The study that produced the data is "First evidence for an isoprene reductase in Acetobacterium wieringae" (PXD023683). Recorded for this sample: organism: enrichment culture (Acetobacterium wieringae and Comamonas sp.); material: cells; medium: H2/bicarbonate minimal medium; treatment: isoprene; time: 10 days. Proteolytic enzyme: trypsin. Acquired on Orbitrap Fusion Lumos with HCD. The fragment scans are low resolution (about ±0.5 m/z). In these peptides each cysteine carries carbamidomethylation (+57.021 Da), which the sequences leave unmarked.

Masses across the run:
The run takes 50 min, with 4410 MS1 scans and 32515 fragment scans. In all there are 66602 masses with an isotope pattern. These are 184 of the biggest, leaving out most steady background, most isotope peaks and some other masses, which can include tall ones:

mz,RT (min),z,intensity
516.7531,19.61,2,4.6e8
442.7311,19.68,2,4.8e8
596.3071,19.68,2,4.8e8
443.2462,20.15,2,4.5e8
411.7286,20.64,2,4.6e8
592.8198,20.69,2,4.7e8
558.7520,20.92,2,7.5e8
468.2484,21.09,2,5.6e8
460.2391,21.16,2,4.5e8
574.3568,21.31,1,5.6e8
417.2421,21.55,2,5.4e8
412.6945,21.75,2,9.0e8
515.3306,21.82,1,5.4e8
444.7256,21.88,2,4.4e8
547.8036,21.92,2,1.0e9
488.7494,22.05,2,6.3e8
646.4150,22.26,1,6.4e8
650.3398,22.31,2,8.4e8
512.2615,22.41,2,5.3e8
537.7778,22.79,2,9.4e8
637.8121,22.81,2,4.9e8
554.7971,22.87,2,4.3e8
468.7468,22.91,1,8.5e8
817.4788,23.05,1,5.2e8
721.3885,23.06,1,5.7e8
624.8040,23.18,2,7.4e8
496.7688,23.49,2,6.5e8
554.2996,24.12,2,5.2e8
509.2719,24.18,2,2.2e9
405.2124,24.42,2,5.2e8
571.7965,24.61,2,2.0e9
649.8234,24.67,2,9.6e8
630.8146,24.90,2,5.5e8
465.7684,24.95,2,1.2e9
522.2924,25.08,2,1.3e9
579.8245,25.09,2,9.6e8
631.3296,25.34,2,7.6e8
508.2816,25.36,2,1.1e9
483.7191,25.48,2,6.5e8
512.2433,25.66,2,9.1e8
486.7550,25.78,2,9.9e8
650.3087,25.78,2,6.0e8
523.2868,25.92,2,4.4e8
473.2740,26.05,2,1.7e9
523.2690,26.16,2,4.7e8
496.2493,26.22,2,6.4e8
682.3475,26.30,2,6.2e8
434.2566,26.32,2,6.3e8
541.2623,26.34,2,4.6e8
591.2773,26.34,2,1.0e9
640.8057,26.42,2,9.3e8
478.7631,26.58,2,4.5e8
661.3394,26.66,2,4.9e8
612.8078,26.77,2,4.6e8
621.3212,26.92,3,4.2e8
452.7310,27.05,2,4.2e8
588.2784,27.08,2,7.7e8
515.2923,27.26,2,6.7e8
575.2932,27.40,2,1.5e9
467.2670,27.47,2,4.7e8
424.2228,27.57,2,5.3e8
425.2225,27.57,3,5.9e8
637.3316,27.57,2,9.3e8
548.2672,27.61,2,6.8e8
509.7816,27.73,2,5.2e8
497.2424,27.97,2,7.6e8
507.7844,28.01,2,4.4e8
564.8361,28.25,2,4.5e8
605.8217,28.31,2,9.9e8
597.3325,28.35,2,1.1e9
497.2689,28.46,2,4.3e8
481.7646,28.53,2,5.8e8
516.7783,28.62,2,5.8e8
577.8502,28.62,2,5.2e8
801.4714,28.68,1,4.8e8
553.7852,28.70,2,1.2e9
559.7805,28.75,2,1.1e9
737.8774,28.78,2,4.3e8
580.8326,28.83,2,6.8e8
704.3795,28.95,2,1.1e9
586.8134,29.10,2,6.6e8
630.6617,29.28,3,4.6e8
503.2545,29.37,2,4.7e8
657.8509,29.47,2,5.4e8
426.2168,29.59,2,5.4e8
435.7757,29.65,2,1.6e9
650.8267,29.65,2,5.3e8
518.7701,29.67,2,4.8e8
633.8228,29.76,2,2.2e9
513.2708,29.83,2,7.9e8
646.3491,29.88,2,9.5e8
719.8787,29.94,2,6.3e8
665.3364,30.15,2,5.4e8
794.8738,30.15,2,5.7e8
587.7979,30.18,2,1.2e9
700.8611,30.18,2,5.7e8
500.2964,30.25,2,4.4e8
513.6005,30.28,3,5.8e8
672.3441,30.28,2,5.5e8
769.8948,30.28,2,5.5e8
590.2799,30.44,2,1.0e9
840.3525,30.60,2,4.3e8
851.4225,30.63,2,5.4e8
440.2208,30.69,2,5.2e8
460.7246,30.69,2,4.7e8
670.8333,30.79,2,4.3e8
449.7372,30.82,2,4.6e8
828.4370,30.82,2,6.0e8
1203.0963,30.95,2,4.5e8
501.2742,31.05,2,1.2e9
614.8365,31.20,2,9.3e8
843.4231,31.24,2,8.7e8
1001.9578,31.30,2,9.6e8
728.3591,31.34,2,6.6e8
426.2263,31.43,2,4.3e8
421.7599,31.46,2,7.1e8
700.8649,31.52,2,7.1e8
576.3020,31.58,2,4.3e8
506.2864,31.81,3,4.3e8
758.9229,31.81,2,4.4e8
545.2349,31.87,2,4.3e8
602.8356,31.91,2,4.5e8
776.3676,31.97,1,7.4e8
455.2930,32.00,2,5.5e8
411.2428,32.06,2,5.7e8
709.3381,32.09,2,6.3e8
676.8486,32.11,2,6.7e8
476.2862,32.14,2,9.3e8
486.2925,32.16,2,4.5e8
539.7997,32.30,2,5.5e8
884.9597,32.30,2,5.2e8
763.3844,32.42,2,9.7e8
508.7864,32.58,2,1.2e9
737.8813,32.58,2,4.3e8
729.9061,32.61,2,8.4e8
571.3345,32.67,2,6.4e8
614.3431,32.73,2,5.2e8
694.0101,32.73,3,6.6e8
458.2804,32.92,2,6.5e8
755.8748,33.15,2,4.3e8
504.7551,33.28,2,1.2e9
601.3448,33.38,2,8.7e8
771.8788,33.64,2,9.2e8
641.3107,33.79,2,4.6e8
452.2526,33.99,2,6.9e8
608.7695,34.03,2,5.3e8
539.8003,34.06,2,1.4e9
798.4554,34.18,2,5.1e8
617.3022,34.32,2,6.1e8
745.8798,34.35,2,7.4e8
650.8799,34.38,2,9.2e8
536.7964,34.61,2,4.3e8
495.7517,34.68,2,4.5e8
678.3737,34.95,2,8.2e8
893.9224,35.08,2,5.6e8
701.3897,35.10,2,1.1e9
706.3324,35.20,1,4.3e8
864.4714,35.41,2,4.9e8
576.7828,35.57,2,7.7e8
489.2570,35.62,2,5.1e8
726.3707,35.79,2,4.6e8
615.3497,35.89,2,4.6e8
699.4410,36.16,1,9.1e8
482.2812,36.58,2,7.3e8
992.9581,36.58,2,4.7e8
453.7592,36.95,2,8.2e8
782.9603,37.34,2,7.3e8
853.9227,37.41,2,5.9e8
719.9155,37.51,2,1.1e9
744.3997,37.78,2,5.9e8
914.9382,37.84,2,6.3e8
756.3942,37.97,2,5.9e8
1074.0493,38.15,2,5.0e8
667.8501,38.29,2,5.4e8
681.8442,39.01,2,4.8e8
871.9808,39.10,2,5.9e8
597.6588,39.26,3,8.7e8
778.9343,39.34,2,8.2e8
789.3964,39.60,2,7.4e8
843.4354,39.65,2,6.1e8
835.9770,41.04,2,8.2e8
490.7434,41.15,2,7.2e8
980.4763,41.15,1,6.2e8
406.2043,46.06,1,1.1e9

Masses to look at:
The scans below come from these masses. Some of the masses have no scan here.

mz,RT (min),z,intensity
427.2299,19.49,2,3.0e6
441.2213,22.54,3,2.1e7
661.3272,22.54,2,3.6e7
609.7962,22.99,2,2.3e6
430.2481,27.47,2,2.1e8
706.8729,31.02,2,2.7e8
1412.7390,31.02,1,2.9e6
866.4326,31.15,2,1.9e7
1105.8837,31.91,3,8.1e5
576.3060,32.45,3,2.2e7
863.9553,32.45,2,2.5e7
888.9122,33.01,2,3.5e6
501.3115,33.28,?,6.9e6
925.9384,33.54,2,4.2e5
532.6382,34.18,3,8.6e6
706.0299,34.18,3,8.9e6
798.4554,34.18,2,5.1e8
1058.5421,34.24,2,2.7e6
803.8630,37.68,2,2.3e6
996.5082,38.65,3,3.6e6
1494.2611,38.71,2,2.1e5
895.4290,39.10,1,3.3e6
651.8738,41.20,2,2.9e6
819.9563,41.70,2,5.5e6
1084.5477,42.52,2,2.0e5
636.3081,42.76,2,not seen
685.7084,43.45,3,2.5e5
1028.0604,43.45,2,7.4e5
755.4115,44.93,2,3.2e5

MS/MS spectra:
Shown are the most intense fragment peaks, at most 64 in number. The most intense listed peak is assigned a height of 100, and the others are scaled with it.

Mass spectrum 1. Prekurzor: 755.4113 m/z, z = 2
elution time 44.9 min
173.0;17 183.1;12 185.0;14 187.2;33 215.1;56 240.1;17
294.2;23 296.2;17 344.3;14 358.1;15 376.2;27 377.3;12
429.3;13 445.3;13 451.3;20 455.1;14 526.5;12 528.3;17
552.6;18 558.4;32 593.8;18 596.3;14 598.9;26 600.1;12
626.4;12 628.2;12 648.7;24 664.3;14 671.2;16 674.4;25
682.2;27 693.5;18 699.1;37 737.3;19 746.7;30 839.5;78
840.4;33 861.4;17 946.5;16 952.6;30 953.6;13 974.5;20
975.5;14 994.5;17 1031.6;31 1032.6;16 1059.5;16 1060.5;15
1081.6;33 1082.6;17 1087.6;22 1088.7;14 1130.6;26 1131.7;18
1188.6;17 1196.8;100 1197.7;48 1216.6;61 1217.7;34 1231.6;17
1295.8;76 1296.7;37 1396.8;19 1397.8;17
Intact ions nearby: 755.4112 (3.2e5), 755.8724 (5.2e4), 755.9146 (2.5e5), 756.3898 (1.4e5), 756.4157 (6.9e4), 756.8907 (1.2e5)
Ion assignments: no assignments
What it could be: unassigned

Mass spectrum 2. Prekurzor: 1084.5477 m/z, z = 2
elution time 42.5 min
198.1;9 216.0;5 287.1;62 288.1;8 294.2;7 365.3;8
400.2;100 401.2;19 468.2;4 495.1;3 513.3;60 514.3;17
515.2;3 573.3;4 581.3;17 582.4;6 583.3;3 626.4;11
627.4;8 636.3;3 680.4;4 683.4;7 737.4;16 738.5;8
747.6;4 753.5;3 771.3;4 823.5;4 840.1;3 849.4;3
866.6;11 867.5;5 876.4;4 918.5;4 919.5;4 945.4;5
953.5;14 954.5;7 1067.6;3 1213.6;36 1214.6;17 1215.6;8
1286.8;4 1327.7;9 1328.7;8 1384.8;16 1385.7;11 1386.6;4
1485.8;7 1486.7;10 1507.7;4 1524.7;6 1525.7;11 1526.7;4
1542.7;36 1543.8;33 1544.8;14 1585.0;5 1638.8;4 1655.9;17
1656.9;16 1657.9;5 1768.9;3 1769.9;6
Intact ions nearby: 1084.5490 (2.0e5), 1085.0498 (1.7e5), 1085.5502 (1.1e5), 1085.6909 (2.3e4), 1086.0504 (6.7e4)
Ion assignments: 198.1 b2-H2O | 287.1 b3 | 294.2 y2 | 365.3 y3 | 400.2 b4 | 401.2 b4+i | 513.3 b5 | 514.3 b5+i | 581.3 y5 | 582.4 y5+i | 626.4 b6 | 680.4 y6 | 683.4 b7 | 737.4 y7 | 738.5 y7+i | 823.5 b9-H2O | 849.4 y8-NH3 | 866.6 y8 | 867.5 y8+i | 953.5 y9 | 954.5 y9+i | 1213.6 y11 | 1214.6 y11+i | 1327.7 y12 | 1328.7 y12+i | 1384.8 y13 | 1385.7 y13+i | 1485.8 y14 | 1524.7 y15-H2O | 1525.7 y15-NH3 | 1526.7 y15-NH3+i | 1542.7 y15 | 1543.8 y15+i | 1638.8 y16-NH3 | 1655.9 y16 | 1768.9 y17
What it could be:
#1 [+43.0058]-TAALLIGTGNPYSEGVSEAFK | fairly high, 90%

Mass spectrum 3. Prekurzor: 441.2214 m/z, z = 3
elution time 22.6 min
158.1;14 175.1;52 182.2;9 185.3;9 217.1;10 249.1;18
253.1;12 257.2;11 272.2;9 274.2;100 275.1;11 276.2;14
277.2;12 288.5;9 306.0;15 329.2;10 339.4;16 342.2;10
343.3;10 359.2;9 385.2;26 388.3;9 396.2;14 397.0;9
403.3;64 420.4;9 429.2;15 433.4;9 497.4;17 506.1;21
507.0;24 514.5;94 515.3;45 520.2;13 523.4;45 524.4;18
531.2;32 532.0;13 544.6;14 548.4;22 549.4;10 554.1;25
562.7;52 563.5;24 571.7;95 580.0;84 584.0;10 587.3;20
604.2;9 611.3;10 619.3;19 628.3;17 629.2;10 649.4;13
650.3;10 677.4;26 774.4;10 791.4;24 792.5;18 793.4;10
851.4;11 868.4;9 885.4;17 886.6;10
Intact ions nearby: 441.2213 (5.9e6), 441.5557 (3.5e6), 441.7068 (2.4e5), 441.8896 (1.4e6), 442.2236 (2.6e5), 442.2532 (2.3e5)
Ion assignments: 175.1 y1 | 257.2 y2-NH3 | 274.2 y2 | 339.4 b5²⁺ | 385.2 y3-H2O | 396.2 b6²⁺ | 403.3 y3 | 433.4 b3 | 523.4 y8²⁺ | 531.2 y4 | 548.4 b4 | 549.4 b4+i | 580.0 y9²⁺ | 677.4 b5 | 774.4 y6 | 791.4 b6
What it could be:
#1 YLRDENQEVR | high, 99%

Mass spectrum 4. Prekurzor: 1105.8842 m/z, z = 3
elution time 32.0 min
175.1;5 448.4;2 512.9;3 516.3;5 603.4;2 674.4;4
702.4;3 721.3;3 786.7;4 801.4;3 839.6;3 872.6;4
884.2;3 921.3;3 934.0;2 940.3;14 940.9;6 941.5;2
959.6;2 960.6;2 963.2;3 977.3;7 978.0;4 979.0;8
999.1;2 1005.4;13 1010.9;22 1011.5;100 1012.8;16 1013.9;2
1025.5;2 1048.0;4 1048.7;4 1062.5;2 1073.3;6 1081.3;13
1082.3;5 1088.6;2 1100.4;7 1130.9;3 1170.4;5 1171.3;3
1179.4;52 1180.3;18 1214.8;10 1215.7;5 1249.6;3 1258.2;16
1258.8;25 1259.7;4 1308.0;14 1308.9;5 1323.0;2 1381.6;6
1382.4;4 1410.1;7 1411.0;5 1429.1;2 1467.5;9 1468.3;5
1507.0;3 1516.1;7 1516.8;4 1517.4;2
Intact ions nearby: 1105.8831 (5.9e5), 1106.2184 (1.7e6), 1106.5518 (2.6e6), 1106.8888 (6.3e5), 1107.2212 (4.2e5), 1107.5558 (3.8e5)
Ion assignments: 175.1 y1 | 448.4 y8²⁺ | 512.9 y9²⁺ | 702.4 b7 | 801.4 b8 | 884.2 y17²⁺ | 940.3 y28³⁺ | 959.6 b10 | 977.3 y19²⁺ | 979.0 y29³⁺ | 1010.9 y30³⁺ | 1012.8 y20²⁺ | 1081.3 y21²⁺ | 1130.9 y22²⁺ | 1179.4 y23²⁺ | 1214.8 y24²⁺ | 1258.2 y25²⁺ | 1308.0 y26²⁺ | 1381.6 y27²⁺ | 1410.1 y28²⁺ | 1467.5 y29²⁺ | 1516.1 y30²⁺
What it could be:
#1 VGEPN[+0.9840]GFVSAPVHASVSGTVVAVEERPHASGDR | medium, 80%
#2 none of these | very low, 20%

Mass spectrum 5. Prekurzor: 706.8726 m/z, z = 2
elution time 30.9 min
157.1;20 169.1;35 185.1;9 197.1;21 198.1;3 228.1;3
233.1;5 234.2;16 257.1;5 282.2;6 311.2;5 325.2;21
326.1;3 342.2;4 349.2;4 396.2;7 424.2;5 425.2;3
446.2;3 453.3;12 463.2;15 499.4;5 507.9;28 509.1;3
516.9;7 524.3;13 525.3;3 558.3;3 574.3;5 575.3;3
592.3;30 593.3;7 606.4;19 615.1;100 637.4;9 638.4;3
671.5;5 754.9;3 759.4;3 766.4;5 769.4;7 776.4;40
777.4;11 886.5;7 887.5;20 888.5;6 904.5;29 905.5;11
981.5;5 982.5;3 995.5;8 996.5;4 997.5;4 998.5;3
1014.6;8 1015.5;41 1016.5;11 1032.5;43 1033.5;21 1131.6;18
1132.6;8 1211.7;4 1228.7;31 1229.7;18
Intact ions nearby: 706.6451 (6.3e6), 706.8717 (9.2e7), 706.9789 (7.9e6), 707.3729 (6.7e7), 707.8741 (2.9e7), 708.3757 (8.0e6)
Ion assignments: 157.1 a2 | 185.1 b2 | 234.2 y2 | 282.2 b3 | 349.2 y3 | 446.2 y4-NH3 | 463.2 y4 | 507.9 y9-H2O²⁺ | 516.9 y9²⁺ | 574.3 y5-H2O | 592.3 y5 | 593.3 y5+i | 615.1 y11²⁺ | 637.4 b6 | 638.4 b6+i | 671.5 y12²⁺ | 759.4 y7-NH3 | 776.4 y7 | 777.4 y7+i | 886.5 y8-H2O | 887.5 y8-NH3 | 888.5 y8-NH3+i | 904.5 y8 | 905.5 y8+i | 1014.6 y9-H2O | 1015.5 y9-NH3 | 1016.5 y9-NH3+i | 1032.5 y9 | 1033.5 y9+i | 1131.6 y10 | 1132.6 y10+i | 1211.7 y11-NH3 | 1228.7 y11 | 1229.7 y11+i
What it could be:
#1 ALPVQQAIENDSK | high, 99%

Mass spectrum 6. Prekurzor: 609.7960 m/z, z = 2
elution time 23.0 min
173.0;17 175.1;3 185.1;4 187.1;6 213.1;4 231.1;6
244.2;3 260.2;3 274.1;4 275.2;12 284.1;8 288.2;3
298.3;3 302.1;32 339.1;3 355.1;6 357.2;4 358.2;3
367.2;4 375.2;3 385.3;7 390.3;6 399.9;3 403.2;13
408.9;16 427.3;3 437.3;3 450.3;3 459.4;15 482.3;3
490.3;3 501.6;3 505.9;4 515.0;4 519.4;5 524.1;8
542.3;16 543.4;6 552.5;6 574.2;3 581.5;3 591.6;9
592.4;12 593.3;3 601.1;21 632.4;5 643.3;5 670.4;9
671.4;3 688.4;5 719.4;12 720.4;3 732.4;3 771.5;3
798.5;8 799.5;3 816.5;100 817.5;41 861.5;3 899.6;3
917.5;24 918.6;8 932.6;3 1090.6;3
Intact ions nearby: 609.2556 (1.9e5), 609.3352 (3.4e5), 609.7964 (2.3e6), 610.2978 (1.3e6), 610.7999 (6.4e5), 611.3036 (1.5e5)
Ion assignments: 173.0 b2 | 274.1 a3 | 275.2 y2 | 284.1 b3-H2O | 302.1 b3 | 375.2 a4 | 385.3 b4-H2O | 390.3 y3 | 403.2 b4 | 408.9 y7²⁺ | 459.4 y8²⁺ | 482.3 b5-H2O | 519.4 y4 | 601.1 precursor-H2O²⁺ | 632.4 y5 | 719.4 y6 | 720.4 y6+i | 798.5 y7-H2O | 816.5 y7 | 817.5 y7+i | 899.6 y8-H2O | 917.5 y8 | 918.6 y8+i
What it could be:
#1 DGETPSLEDKK | high, 99%

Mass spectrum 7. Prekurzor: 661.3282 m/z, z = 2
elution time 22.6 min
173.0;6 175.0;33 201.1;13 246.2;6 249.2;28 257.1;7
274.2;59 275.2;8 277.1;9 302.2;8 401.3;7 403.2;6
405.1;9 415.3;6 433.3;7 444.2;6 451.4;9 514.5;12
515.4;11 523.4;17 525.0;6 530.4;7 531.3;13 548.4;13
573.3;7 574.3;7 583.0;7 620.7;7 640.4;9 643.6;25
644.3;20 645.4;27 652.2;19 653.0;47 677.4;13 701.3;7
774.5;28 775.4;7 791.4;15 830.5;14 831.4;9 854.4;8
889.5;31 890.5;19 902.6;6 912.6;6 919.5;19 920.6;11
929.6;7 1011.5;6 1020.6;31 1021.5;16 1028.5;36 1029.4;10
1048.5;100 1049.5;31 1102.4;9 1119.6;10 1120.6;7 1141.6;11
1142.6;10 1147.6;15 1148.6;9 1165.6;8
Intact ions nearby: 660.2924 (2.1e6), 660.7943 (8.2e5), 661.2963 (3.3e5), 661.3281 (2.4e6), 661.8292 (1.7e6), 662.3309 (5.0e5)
The same neutral mass as scan 3, at another charge and at about the same time. Shared peaks include scan 3's b4, b5, b6, y1, y2, y3, y6 and y8²⁺.
Ion assignments: 175.0 y1 | 249.2 a2 | 274.2 y2 | 277.1 b2 | 403.2 y3 | 415.3 b3-H2O | 433.3 b3 | 523.4 y8²⁺ | 525.0 b8²⁺ | 530.4 b4-H2O | 531.3 y4 or b4-NH3 | 548.4 b4 | 574.3 b9²⁺ | 645.4 y5 | 652.2 precursor-H2O²⁺ | 677.4 b5 | 774.5 y6 | 775.4 y6+i | 791.4 b6 | 889.5 y7 | 890.5 y7+i | 902.6 b7-NH3 | 919.5 b7 | 920.6 b7+i | 1020.6 a8 | 1028.5 y8-NH3 | 1029.4 y8-NH3+i | 1048.5 b8 | 1049.5 b8+i | 1119.6 a9 | 1141.6 y9-NH3 | 1142.6 y9-NH3+i | 1147.6 b9 | 1148.6 b9+i
What it could be:
#1 YLRDENQEVR | high, 99%

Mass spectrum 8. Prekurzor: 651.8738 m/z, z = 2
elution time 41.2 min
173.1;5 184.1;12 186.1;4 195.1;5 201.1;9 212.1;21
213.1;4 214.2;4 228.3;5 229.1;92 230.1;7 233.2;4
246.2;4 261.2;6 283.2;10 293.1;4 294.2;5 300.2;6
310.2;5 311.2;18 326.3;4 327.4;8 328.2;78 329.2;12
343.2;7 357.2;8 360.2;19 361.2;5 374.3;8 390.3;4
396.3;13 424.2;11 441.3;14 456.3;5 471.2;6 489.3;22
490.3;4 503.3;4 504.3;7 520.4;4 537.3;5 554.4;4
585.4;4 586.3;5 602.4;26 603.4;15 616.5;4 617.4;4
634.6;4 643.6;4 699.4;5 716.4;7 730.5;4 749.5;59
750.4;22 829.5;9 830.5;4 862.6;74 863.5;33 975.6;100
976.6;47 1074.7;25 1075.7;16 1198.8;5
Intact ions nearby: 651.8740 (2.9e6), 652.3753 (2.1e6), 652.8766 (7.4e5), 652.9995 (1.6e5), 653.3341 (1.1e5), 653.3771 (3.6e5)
Ion assignments: 201.1 a2 | 212.1 b2-NH3 | 228.3 y2-H2O | 229.1 b2 | 246.2 y2 | 300.2 a3 | 310.2 b3-H2O | 311.2 b3-NH3 | 328.2 b3 | 343.2 y3-NH3 | 360.2 y3 | 361.2 y3+i | 424.2 b4-NH3 | 441.3 b4 | 471.2 y4-H2O | 489.3 y4 | 490.3 y4+i | 537.3 b5-NH3 | 554.4 b5 | 585.4 y5-NH3 | 602.4 y5 | 749.5 y6 | 750.4 y6+i | 862.6 y7 | 863.5 y7+i | 975.6 y8 | 976.6 y8+i | 1074.7 y9 | 1075.7 y9+i
What it could be:
#1 NNVLLFLENVK | high, 99%

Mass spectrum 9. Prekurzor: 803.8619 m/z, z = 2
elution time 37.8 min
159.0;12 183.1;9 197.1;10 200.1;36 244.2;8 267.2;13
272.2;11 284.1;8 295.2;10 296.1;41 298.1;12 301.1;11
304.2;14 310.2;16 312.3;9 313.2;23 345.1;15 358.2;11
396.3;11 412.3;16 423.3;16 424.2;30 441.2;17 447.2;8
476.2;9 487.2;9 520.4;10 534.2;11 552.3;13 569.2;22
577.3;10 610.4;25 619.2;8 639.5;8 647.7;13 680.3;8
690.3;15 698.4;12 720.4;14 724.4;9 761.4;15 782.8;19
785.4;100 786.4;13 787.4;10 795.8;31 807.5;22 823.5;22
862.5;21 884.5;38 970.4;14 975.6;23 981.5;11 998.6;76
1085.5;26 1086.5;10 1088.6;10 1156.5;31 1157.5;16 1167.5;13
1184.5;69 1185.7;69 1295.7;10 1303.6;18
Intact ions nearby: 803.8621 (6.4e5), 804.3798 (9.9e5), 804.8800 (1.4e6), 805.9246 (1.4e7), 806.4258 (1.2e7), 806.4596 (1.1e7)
Ion assignments: 159.0 Imm-W | 244.2 y2-H2O | 304.2 b3 | 423.3 a4 | 447.2 y5 | 534.2 y6 | 619.2 b6-H2O | 720.4 y7 | 795.8 precursor-NH3²⁺ | 807.5 y8 | 970.4 y9 | 1085.5 y10 | 1086.5 y10+i | 1156.5 y11 | 1157.5 y11+i | 1303.6 y12
What it could be:
#1 VGFFADYSWSGGADK | fairly high, 90%

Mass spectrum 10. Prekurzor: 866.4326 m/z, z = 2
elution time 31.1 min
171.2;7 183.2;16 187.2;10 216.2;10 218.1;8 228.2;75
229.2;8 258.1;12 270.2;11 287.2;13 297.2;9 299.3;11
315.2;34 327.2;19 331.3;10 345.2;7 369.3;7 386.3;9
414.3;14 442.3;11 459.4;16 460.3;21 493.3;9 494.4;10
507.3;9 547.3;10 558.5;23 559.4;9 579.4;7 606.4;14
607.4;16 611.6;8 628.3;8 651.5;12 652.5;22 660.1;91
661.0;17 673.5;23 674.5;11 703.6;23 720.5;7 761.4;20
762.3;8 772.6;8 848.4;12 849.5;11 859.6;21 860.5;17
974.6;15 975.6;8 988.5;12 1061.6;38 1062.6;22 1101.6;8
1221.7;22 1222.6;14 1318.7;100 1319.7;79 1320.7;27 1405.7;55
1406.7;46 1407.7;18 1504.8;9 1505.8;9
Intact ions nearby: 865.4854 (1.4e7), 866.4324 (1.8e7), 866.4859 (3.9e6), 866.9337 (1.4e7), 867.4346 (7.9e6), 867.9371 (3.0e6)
Ion assignments: 218.1 y2 | 228.2 b3 | 299.3 a4 | 327.2 b4 | 331.3 y3 | 386.3 a5 | 414.3 b5 | 442.3 y4-NH3 | 459.4 y4 | 493.3 b6-H2O | 494.4 b6-NH3 | 558.5 y5 | 559.4 y5+i | 611.6 y11²⁺ | 660.1 y12²⁺ | 673.5 y6 | 674.5 y6+i | 703.6 y13²⁺ | 772.6 y7 | 859.6 y8 | 974.6 y9 | 975.6 y9+i | 1061.6 y10 | 1062.6 y10+i | 1221.7 y11 | 1222.6 y11+i | 1318.7 y12 | 1319.7 y12+i | 1405.7 y13 | 1406.7 y13+i | 1504.8 y14 | 1505.8 y14+i
What it could be:
#1 GAVVSPCSDSVDVQLAK | high, 99%

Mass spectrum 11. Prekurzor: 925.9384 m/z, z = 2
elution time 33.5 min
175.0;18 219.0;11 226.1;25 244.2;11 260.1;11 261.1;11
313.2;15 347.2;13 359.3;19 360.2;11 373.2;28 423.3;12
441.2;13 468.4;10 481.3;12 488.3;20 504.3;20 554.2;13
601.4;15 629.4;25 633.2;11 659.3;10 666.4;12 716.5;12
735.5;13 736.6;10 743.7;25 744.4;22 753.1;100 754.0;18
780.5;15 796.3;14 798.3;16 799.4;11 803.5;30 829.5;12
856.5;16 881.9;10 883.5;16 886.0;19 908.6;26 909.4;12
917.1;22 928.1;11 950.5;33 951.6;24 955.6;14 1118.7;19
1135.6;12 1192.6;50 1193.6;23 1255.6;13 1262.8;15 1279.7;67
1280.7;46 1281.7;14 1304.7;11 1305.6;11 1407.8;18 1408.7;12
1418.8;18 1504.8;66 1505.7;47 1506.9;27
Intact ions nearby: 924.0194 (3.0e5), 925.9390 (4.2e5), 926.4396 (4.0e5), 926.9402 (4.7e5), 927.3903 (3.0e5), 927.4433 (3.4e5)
Ion assignments: 175.0 y1 | 260.1 b3 | 347.2 b4 | 359.3 y3 | 488.3 y4 | 554.2 b6-H2O | 601.4 y5 | 659.3 b7 | 716.5 y6 or b8 | 753.1 y14²⁺ | 803.5 y7 | 917.1 precursor-H2O²⁺ | 950.5 y8 | 951.6 y8+i | 1135.6 y10 | 1192.6 y11 | 1193.6 y11+i | 1279.7 y12 | 1280.7 y12+i | 1407.8 y13 | 1408.7 y13+i | 1504.8 y14 | 1505.7 y14+i
What it could be:
#1 GAMSPQSGGQFSDLEIAR | high, 99%

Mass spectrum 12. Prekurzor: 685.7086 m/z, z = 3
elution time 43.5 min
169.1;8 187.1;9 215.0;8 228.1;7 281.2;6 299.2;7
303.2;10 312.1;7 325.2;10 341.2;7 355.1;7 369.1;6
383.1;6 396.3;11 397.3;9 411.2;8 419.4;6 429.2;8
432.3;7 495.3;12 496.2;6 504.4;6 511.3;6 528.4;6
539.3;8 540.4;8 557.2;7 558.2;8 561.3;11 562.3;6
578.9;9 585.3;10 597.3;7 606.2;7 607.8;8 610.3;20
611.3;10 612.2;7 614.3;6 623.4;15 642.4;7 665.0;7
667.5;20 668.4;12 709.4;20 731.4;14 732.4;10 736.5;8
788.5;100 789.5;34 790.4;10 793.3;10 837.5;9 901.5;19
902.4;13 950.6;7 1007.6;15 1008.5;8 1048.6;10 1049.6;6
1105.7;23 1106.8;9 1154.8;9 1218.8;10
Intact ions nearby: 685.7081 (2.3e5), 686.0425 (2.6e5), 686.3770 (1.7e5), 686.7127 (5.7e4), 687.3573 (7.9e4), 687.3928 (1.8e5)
Ion assignments: 187.1 a2 or y2-NH3 | 215.0 b2 | 281.2 y5²⁺ | 303.2 y3 | 312.1 b3 | 411.2 b4 | 432.3 y4 | 495.3 b10-H2O²⁺ | 504.4 b10²⁺ | 511.3 a5 | 539.3 b5 | 561.3 y5 | 610.3 b6 | 611.3 b6+i | 665.0 y13-H2O²⁺ | 709.4 b7 | 731.4 y7 | 788.5 y8 | 789.5 y8+i | 837.5 b8 | 901.5 y9 | 902.4 y9+i | 950.6 b9 | 1007.6 b10 | 1008.5 b10+i | 1048.6 y10 | 1049.6 y10+i | 1105.7 y11 | 1106.8 y11+i | 1218.8 y12
What it could be:
#1 VDPVQAVQLGFIGGIEEVGK | high, 99%

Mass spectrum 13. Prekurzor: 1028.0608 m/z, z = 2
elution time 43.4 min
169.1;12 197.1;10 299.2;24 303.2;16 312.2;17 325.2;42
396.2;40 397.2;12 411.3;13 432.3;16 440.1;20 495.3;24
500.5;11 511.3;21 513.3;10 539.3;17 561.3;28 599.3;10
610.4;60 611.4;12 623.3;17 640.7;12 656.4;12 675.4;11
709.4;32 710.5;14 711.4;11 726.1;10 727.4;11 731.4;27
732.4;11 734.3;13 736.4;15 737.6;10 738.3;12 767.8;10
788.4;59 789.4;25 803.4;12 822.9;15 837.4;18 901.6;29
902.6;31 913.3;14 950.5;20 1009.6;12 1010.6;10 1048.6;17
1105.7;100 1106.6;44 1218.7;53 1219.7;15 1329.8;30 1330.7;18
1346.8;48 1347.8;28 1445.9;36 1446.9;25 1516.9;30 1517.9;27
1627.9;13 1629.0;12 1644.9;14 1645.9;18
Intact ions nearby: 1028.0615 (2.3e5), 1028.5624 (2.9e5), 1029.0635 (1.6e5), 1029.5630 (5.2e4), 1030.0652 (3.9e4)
Same neutral mass as scan 12, at another charge and at about the same time. The peaks in common include that scan's y4, y5, y7, y8, y9, y10, y11 and y12.
Ion assignments: 197.1 b2-H2O | 303.2 y3 | 312.2 b3 | 411.3 b4 | 432.3 y4 | 511.3 a5 | 539.3 b5 | 561.3 y5 | 610.4 b6 | 611.4 b6+i | 656.4 y6-H2O | 709.4 b7 | 710.5 b7+i | 731.4 y7 | 732.4 y7+i | 788.4 y8 | 789.4 y8+i | 822.9 y16²⁺ | 837.4 b8 | 901.6 y9 | 950.5 b9 | 1048.6 y10 | 1105.7 y11 | 1106.6 y11+i | 1218.7 y12 | 1219.7 y12+i | 1346.8 y13 | 1347.8 y13+i | 1445.9 y14 | 1446.9 y14+i | 1516.9 y15 | 1517.9 y15+i | 1627.9 y16-NH3 | 1629.0 y16-NH3+i | 1644.9 y16
What it could be:
#1 VDPVQAVQLGFIGGIEEVGK | high, 99%

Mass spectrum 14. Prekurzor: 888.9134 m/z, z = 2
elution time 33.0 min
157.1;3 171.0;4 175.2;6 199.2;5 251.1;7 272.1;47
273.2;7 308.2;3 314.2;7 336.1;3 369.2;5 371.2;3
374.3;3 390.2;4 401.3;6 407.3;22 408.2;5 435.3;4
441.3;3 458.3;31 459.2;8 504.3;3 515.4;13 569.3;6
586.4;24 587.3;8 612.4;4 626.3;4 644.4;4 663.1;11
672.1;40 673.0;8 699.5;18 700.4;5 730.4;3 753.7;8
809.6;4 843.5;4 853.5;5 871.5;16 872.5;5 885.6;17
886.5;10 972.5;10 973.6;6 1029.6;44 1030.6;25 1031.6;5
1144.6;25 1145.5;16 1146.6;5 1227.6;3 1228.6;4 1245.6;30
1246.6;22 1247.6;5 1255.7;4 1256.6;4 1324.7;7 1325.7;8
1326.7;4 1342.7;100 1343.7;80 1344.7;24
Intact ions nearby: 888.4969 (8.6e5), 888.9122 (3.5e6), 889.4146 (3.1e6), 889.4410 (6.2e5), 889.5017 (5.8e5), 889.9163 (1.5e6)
Ion assignments: 157.1 b2 | 175.2 y1 | 272.1 b3 | 401.3 y3 | 407.3 a4 | 435.3 b4 | 441.3 y4-NH3 | 458.3 y4 | 459.2 y4+i | 504.3 a5 | 515.4 y9²⁺ | 569.3 y5-NH3 | 586.4 y5 | 587.3 y5+i | 663.1 y12-H2O²⁺ | 672.1 y12²⁺ | 699.5 y6 | 700.4 y6+i | 730.4 b7-H2O | 753.7 y13²⁺ | 885.6 y7 | 886.5 y7+i | 972.5 y8 | 973.6 y8+i | 1029.6 y9 | 1030.6 y9+i | 1144.6 y10 | 1145.5 y10+i | 1227.6 y11-H2O | 1228.6 y11-NH3 | 1245.6 y11 | 1246.6 y11+i | 1324.7 y12-H2O | 1325.7 y12-NH3 | 1326.7 y12-NH3+i | 1342.7 y12 | 1343.7 y12+i
What it could be:
#1 VGDYPTDGSWIQGPER | high, 99%

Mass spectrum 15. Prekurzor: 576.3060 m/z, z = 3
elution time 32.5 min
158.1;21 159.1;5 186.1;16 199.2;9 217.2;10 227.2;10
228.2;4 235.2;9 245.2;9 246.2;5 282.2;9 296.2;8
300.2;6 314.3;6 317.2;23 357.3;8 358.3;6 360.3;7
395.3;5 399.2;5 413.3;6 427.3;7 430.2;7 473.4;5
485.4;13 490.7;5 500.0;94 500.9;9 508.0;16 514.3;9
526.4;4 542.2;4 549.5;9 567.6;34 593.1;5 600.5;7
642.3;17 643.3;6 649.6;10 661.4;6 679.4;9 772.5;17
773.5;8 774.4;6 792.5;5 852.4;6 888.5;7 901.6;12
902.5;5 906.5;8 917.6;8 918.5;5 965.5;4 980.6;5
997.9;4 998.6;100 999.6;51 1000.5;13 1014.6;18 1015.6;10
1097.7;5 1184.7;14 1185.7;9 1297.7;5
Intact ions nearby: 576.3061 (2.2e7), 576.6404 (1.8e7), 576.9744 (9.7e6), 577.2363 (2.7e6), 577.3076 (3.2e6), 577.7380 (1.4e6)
Ion assignments: 158.1 a2 | 186.1 b2 | 300.2 b3-NH3 | 317.2 b3 | 357.3 y3 | 413.3 b4-NH3 | 430.2 b4 | 485.4 y4 | 500.0 y9²⁺ | 526.4 b5-NH3 | 549.5 y10²⁺ | 593.1 y11²⁺ | 600.5 y5 | 649.6 y12²⁺ | 772.5 y7 | 773.5 y7+i | 901.6 y8 | 902.5 y8+i | 980.6 y9-H2O | 998.6 y9 | 999.6 y9+i | 1097.7 y10 | 1184.7 y11 | 1185.7 y11+i | 1297.7 y12
What it could be:
#1 NAMILSVPEGDDKPLK | high, 99%

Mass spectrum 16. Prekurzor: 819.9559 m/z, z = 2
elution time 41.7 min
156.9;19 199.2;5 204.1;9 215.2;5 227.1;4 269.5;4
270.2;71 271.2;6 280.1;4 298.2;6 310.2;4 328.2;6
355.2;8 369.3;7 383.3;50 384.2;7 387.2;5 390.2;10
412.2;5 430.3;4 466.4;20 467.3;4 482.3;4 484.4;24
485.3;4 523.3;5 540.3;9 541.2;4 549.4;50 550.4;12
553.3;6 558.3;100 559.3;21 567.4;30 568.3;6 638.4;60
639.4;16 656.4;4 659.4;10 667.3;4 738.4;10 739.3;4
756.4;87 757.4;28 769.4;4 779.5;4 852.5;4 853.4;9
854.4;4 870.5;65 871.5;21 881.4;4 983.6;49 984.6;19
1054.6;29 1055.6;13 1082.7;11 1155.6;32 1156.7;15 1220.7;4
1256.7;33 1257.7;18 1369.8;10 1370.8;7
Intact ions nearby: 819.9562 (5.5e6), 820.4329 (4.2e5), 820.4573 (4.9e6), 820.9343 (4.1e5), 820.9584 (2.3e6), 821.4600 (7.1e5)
Ion assignments: 156.9 b1 | 204.1 y2 | 270.2 b2 | 355.2 a3 | 383.3 b3 | 384.2 b3+i | 390.2 y4 | 466.4 b4-H2O | 484.4 b4 | 485.3 b4+i | 540.3 y6-H2O | 558.3 y6 | 559.3 y6+i | 567.4 b5-H2O | 638.4 b6-H2O | 639.4 b6-H2O+i | 656.4 b6 | 659.4 y7 | 738.4 y8-H2O | 756.4 y8 | 757.4 y8+i | 769.4 b7 | 852.5 y9-H2O | 853.4 y9-NH3 | 854.4 y9-NH3+i | 870.5 y9 | 871.5 y9+i | 983.6 y10 | 984.6 y10+i | 1054.6 y11 | 1055.6 y11+i | 1155.6 y12 | 1156.7 y12+i | 1256.7 y13 | 1257.7 y13+i | 1369.8 y14 | 1370.8 y14+i
What it could be:
#1 [+43.0058]-LILTTAINPTPAGEGK | fairly high, 90%

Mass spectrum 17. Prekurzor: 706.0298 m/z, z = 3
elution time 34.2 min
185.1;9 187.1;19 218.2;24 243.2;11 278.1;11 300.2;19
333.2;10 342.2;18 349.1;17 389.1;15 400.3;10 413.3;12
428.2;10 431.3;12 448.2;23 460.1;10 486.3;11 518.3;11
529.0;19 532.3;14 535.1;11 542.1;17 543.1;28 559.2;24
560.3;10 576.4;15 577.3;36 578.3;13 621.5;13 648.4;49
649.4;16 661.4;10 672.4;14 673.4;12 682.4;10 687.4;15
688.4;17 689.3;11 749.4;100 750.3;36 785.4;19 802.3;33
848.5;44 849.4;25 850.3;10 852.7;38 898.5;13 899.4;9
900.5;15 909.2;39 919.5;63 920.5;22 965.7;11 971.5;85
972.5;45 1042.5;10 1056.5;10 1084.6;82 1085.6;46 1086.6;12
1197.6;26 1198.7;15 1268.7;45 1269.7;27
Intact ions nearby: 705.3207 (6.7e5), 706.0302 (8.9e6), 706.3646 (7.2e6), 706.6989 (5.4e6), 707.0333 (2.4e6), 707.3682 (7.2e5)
Ion assignments: 187.1 b2 | 218.2 y2 | 300.2 b3 | 333.2 y3 | 413.3 b4 | 448.2 y4 | 486.3 b9²⁺ or a5 | 543.1 b10²⁺ | 559.2 y5-H2O | 560.3 y5-H2O+i | 577.3 y5 | 578.3 y5+i | 648.4 y6 | 649.4 y6+i | 749.4 y7 | 750.3 y7+i | 802.3 y15²⁺ | 848.5 y8 | 849.4 y8+i | 852.7 y16²⁺ | 909.2 y17²⁺ | 919.5 y9 | 920.5 y9+i | 965.7 y18²⁺ | 971.5 b9 | 972.5 b9+i | 1084.6 b10 | 1085.6 b10+i | 1197.6 b11 | 1198.7 b11+i | 1268.7 b12 | 1269.7 b12+i
What it could be:
#1 GEILTGREDILAVTAEDDAK | high, 99%

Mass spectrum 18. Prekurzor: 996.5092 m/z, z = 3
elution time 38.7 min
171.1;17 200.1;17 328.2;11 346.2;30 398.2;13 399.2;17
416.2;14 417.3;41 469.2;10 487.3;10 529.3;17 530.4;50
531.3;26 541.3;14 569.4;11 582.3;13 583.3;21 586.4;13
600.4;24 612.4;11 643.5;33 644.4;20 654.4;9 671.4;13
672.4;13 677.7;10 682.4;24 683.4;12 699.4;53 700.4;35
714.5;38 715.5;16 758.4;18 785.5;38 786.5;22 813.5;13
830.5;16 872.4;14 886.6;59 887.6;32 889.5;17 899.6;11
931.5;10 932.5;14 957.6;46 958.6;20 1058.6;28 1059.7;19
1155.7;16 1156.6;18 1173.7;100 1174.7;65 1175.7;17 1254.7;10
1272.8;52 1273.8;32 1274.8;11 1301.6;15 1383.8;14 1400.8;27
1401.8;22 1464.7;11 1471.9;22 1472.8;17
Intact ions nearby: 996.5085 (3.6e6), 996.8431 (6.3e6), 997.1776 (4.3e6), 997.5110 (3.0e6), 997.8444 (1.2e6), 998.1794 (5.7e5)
Ion assignments: 171.1 b2 | 328.2 y3-H2O | 346.2 y3 | 399.2 b4 | 417.3 y4 | 530.4 y5 | 582.3 b6-H2O | 583.3 b6-NH3 | 600.4 b6 | 643.5 y6 | 671.4 a7 | 682.4 b7-NH3 | 683.4 b7-NH3+i | 699.4 b7 | 714.5 y7 | 715.5 y7+i | 785.5 y8 | 786.5 y8+i | 813.5 b8-NH3 | 830.5 b8 | 886.6 y9 | 887.6 y9+i | 931.5 b9 | 957.6 y10 | 958.6 y10+i | 1058.6 y11 | 1059.7 y11+i | 1155.7 y12-H2O or b11-H2O | 1156.6 y12-NH3 or b11-NH3 | 1173.7 y12 | 1174.7 y12+i | 1254.7 y13-H2O | 1272.8 y13 | 1273.8 y13+i | 1400.8 y14 | 1401.8 y14+i | 1471.9 y15 | 1472.8 y15+i
What it could be:
#1 AVLDSNVMTNQNTQAQVDTATAAILAAQK | high, 99%

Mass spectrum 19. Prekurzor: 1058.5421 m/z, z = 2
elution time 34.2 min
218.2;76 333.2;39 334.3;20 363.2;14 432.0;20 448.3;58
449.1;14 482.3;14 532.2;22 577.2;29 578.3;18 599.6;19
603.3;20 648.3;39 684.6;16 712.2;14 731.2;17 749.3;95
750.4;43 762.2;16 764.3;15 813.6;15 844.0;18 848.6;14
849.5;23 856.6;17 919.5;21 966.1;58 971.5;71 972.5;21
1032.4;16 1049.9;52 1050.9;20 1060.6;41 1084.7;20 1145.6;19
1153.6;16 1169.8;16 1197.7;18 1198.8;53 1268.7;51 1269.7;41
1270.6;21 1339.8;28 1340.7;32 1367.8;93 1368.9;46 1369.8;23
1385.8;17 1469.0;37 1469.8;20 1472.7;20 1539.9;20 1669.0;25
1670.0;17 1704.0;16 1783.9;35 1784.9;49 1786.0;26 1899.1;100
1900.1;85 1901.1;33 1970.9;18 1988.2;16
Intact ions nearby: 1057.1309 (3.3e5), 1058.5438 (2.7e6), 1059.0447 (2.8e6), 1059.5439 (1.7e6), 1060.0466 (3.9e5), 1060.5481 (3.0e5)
The same neutral mass as scan 17, in a different charge state and at about the same time. The peaks in common include that scan's y2, y3, y4, y5, y6, y7, y8 and y9.
Ion assignments: 218.2 y2 | 333.2 y3 | 448.3 y4 | 449.1 y4+i | 577.2 y5 | 599.6 b11²⁺ | 648.3 y6 | 684.6 b13²⁺ | 749.3 y7 | 750.4 y7+i | 848.6 y8 | 856.6 b8 | 919.5 y9 | 971.5 b9 | 972.5 b9+i | 1032.4 y10 | 1049.9 precursor-H2O²⁺ | 1084.7 b10 | 1145.6 y11 | 1197.7 b11 | 1268.7 b12 | 1269.7 b12+i | 1339.8 a13 | 1367.8 b13 | 1368.9 b13+i | 1469.0 b14 | 1469.8 b14+i | 1539.9 b15 | 1669.0 b16 | 1670.0 b16+i | 1704.0 y16 | 1783.9 b17 | 1899.1 b18 | 1900.1 b18+i
What it could be:
#1 GEILTGREDILAVTAEDDAK | high, 99%

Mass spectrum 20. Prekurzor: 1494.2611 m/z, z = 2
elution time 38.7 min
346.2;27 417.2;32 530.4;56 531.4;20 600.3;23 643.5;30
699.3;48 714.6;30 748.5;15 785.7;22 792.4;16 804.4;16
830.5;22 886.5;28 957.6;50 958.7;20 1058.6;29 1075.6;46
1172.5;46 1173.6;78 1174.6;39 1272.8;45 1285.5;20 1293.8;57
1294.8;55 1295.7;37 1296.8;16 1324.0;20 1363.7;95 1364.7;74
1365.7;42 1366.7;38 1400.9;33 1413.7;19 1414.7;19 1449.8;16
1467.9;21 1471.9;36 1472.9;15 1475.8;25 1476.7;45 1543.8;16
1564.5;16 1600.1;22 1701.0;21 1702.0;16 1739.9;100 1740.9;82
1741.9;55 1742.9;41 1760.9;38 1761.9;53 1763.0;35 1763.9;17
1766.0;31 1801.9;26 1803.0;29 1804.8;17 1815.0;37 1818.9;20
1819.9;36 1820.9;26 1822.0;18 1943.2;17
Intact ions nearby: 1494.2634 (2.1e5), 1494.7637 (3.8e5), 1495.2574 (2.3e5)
Same neutral mass as scan 18, in a different charge state and at about the same time. The peaks in common include scan 18's y7, y8, y9, y10, y11, y13, y14 and y15.
Ion assignments: 346.2 y3 | 417.2 y4 | 530.4 y5 | 531.4 y5+i | 600.3 b6 | 643.5 y6 | 699.3 b7 | 714.6 y7 | 785.7 y8 | 830.5 b8 | 886.5 y9 | 957.6 y10 | 958.7 y10+i | 1058.6 y11 | 1173.6 b11 or y12 | 1272.8 y13 | 1400.9 y14 | 1449.8 y28-H2O²⁺ | 1471.9 y15 | 1472.9 y15+i | 1600.1 y16 | 1701.0 y17 | 1702.0 y17+i | 1815.0 y18 | 1943.2 y19
What it could be:
#1 AVLDSNVMTNQNTQAQVDTATAAILAAQK | high, 99%

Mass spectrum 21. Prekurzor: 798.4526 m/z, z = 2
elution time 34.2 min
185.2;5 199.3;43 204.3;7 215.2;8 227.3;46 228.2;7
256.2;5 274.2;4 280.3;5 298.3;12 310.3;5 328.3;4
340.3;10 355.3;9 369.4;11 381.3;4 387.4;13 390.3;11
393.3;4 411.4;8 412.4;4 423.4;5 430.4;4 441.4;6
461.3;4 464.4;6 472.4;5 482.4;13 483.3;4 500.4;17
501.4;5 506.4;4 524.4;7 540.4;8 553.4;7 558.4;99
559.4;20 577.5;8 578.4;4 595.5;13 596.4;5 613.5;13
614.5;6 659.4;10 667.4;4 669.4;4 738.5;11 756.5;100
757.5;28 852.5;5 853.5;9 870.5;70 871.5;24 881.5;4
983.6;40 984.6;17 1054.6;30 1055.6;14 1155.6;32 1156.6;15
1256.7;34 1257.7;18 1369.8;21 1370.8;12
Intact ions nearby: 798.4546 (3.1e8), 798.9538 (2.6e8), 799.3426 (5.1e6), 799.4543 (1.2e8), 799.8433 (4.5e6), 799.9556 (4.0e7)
Against scan 16, this peptide measures about 43.01 Da lighter. Recurring here: scan 16's y7, y8, y9, y10, y11, y12, y13 and y14. Shifted by that mass: scan 16's b2 to 227.3, b3 to 340.3, b4 to 441.4, b6 to 613.5.
Ion assignments: 199.3 a2 | 204.3 y2 | 227.3 b2 | 340.3 b3 | 390.3 y4 | 423.4 b4-H2O | 441.4 b4 | 461.3 y5 | 524.4 b5-H2O | 540.4 y6-H2O | 558.4 y6 | 559.4 y6+i | 595.5 b6-H2O | 613.5 b6 | 614.5 b6+i | 659.4 y7 | 738.5 y8-H2O | 756.5 y8 | 757.5 y8+i | 852.5 y9-H2O | 853.5 y9-NH3 | 870.5 y9 | 871.5 y9+i | 983.6 y10 | 984.6 y10+i | 1054.6 y11 | 1055.6 y11+i | 1155.6 y12 | 1156.6 y12+i | 1256.7 y13 | 1257.7 y13+i | 1369.8 y14 | 1370.8 y14+i
What it could be:
#1 LILTTAINPTPAGEGK | high, 99%

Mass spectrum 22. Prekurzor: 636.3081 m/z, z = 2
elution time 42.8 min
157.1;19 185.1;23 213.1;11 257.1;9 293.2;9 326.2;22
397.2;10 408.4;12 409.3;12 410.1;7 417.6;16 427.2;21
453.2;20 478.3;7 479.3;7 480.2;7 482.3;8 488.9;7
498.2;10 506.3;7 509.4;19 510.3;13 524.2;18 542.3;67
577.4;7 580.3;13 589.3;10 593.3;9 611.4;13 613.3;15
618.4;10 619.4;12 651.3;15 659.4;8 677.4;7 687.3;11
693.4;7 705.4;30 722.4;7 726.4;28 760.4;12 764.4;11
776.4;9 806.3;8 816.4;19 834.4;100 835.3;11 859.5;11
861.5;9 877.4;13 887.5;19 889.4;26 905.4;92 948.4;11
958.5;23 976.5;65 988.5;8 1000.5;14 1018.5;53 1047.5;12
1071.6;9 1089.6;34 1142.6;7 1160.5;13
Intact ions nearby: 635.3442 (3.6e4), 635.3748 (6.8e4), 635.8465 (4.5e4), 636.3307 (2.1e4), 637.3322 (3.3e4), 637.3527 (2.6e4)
Ion assignments: no assignments
What it could be: no reliable match

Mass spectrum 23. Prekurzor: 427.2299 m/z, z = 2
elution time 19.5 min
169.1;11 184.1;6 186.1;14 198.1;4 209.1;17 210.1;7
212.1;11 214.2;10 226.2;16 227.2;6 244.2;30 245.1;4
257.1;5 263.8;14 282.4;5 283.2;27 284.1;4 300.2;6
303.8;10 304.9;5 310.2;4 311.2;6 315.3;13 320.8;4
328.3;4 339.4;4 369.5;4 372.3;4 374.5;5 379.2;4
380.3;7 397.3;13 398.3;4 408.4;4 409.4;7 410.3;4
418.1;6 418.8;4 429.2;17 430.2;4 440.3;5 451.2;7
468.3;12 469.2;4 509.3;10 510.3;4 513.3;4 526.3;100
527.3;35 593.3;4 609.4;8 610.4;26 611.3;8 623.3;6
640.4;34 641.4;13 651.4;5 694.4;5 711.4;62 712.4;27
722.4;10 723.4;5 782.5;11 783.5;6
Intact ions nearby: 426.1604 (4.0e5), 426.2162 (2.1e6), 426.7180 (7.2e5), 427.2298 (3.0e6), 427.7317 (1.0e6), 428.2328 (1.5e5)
Ion assignments: 186.1 a3 | 214.2 b3 | 226.2 y2-H2O | 244.2 y2 | 263.8 y5²⁺ | 300.2 a4 | 310.2 b4-H2O | 311.2 b4-NH3 | 315.3 y3 | 328.3 b4 | 397.3 a5 | 429.2 y4 | 430.2 y4+i | 509.3 y5-NH3 | 510.3 y5-NH3+i | 526.3 y5 | 527.3 y5+i | 593.3 b7-NH3 | 610.4 b7 | 611.3 b7+i | 623.3 y6-NH3 | 640.4 y6 | 641.4 y6+i | 694.4 y7-NH3 | 711.4 y7 | 712.4 y7+i | 782.5 y8 | 783.5 y8+i
What it could be:
#1 AAANPNAPK | high, 99%

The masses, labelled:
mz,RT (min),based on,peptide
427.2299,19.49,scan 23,AAANPNAPK
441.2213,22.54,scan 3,YLRDENQEVR
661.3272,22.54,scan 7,YLRDENQEVR
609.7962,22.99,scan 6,DGETPSLEDKK
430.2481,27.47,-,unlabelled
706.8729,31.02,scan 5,ALPVQQAIENDSK
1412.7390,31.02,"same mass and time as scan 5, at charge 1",ALPVQQAIENDSK
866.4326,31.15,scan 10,GAVVSPCSDSVDVQLAK
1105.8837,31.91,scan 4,VGEPN[+0.9840]GFVSAPVHASVSGTVVAVEERPHASGDR (uncertain)
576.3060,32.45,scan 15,NAMILSVPEGDDKPLK
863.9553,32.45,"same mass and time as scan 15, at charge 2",NAMILSVPEGDDKPLK
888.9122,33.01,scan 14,VGDYPTDGSWIQGPER
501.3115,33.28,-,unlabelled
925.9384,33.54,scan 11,GAMSPQSGGQFSDLEIAR
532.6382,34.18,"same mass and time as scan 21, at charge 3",LILTTAINPTPAGEGK
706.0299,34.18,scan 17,GEILTGREDILAVTAEDDAK
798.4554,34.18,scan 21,LILTTAINPTPAGEGK
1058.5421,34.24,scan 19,GEILTGREDILAVTAEDDAK
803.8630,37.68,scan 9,VGFFADYSWSGGADK
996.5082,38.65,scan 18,AVLDSNVMTNQNTQAQVDTATAAILAAQK
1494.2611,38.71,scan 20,AVLDSNVMTNQNTQAQVDTATAAILAAQK
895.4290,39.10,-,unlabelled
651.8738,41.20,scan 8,NNVLLFLENVK
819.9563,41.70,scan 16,[+43.0058]-LILTTAINPTPAGEGK
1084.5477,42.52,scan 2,[+43.0058]-TAALLIGTGNPYSEGVSEAFK
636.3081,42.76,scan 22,unlabelled
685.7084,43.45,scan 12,VDPVQAVQLGFIGGIEEVGK
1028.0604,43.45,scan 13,VDPVQAVQLGFIGGIEEVGK
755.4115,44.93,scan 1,unlabelled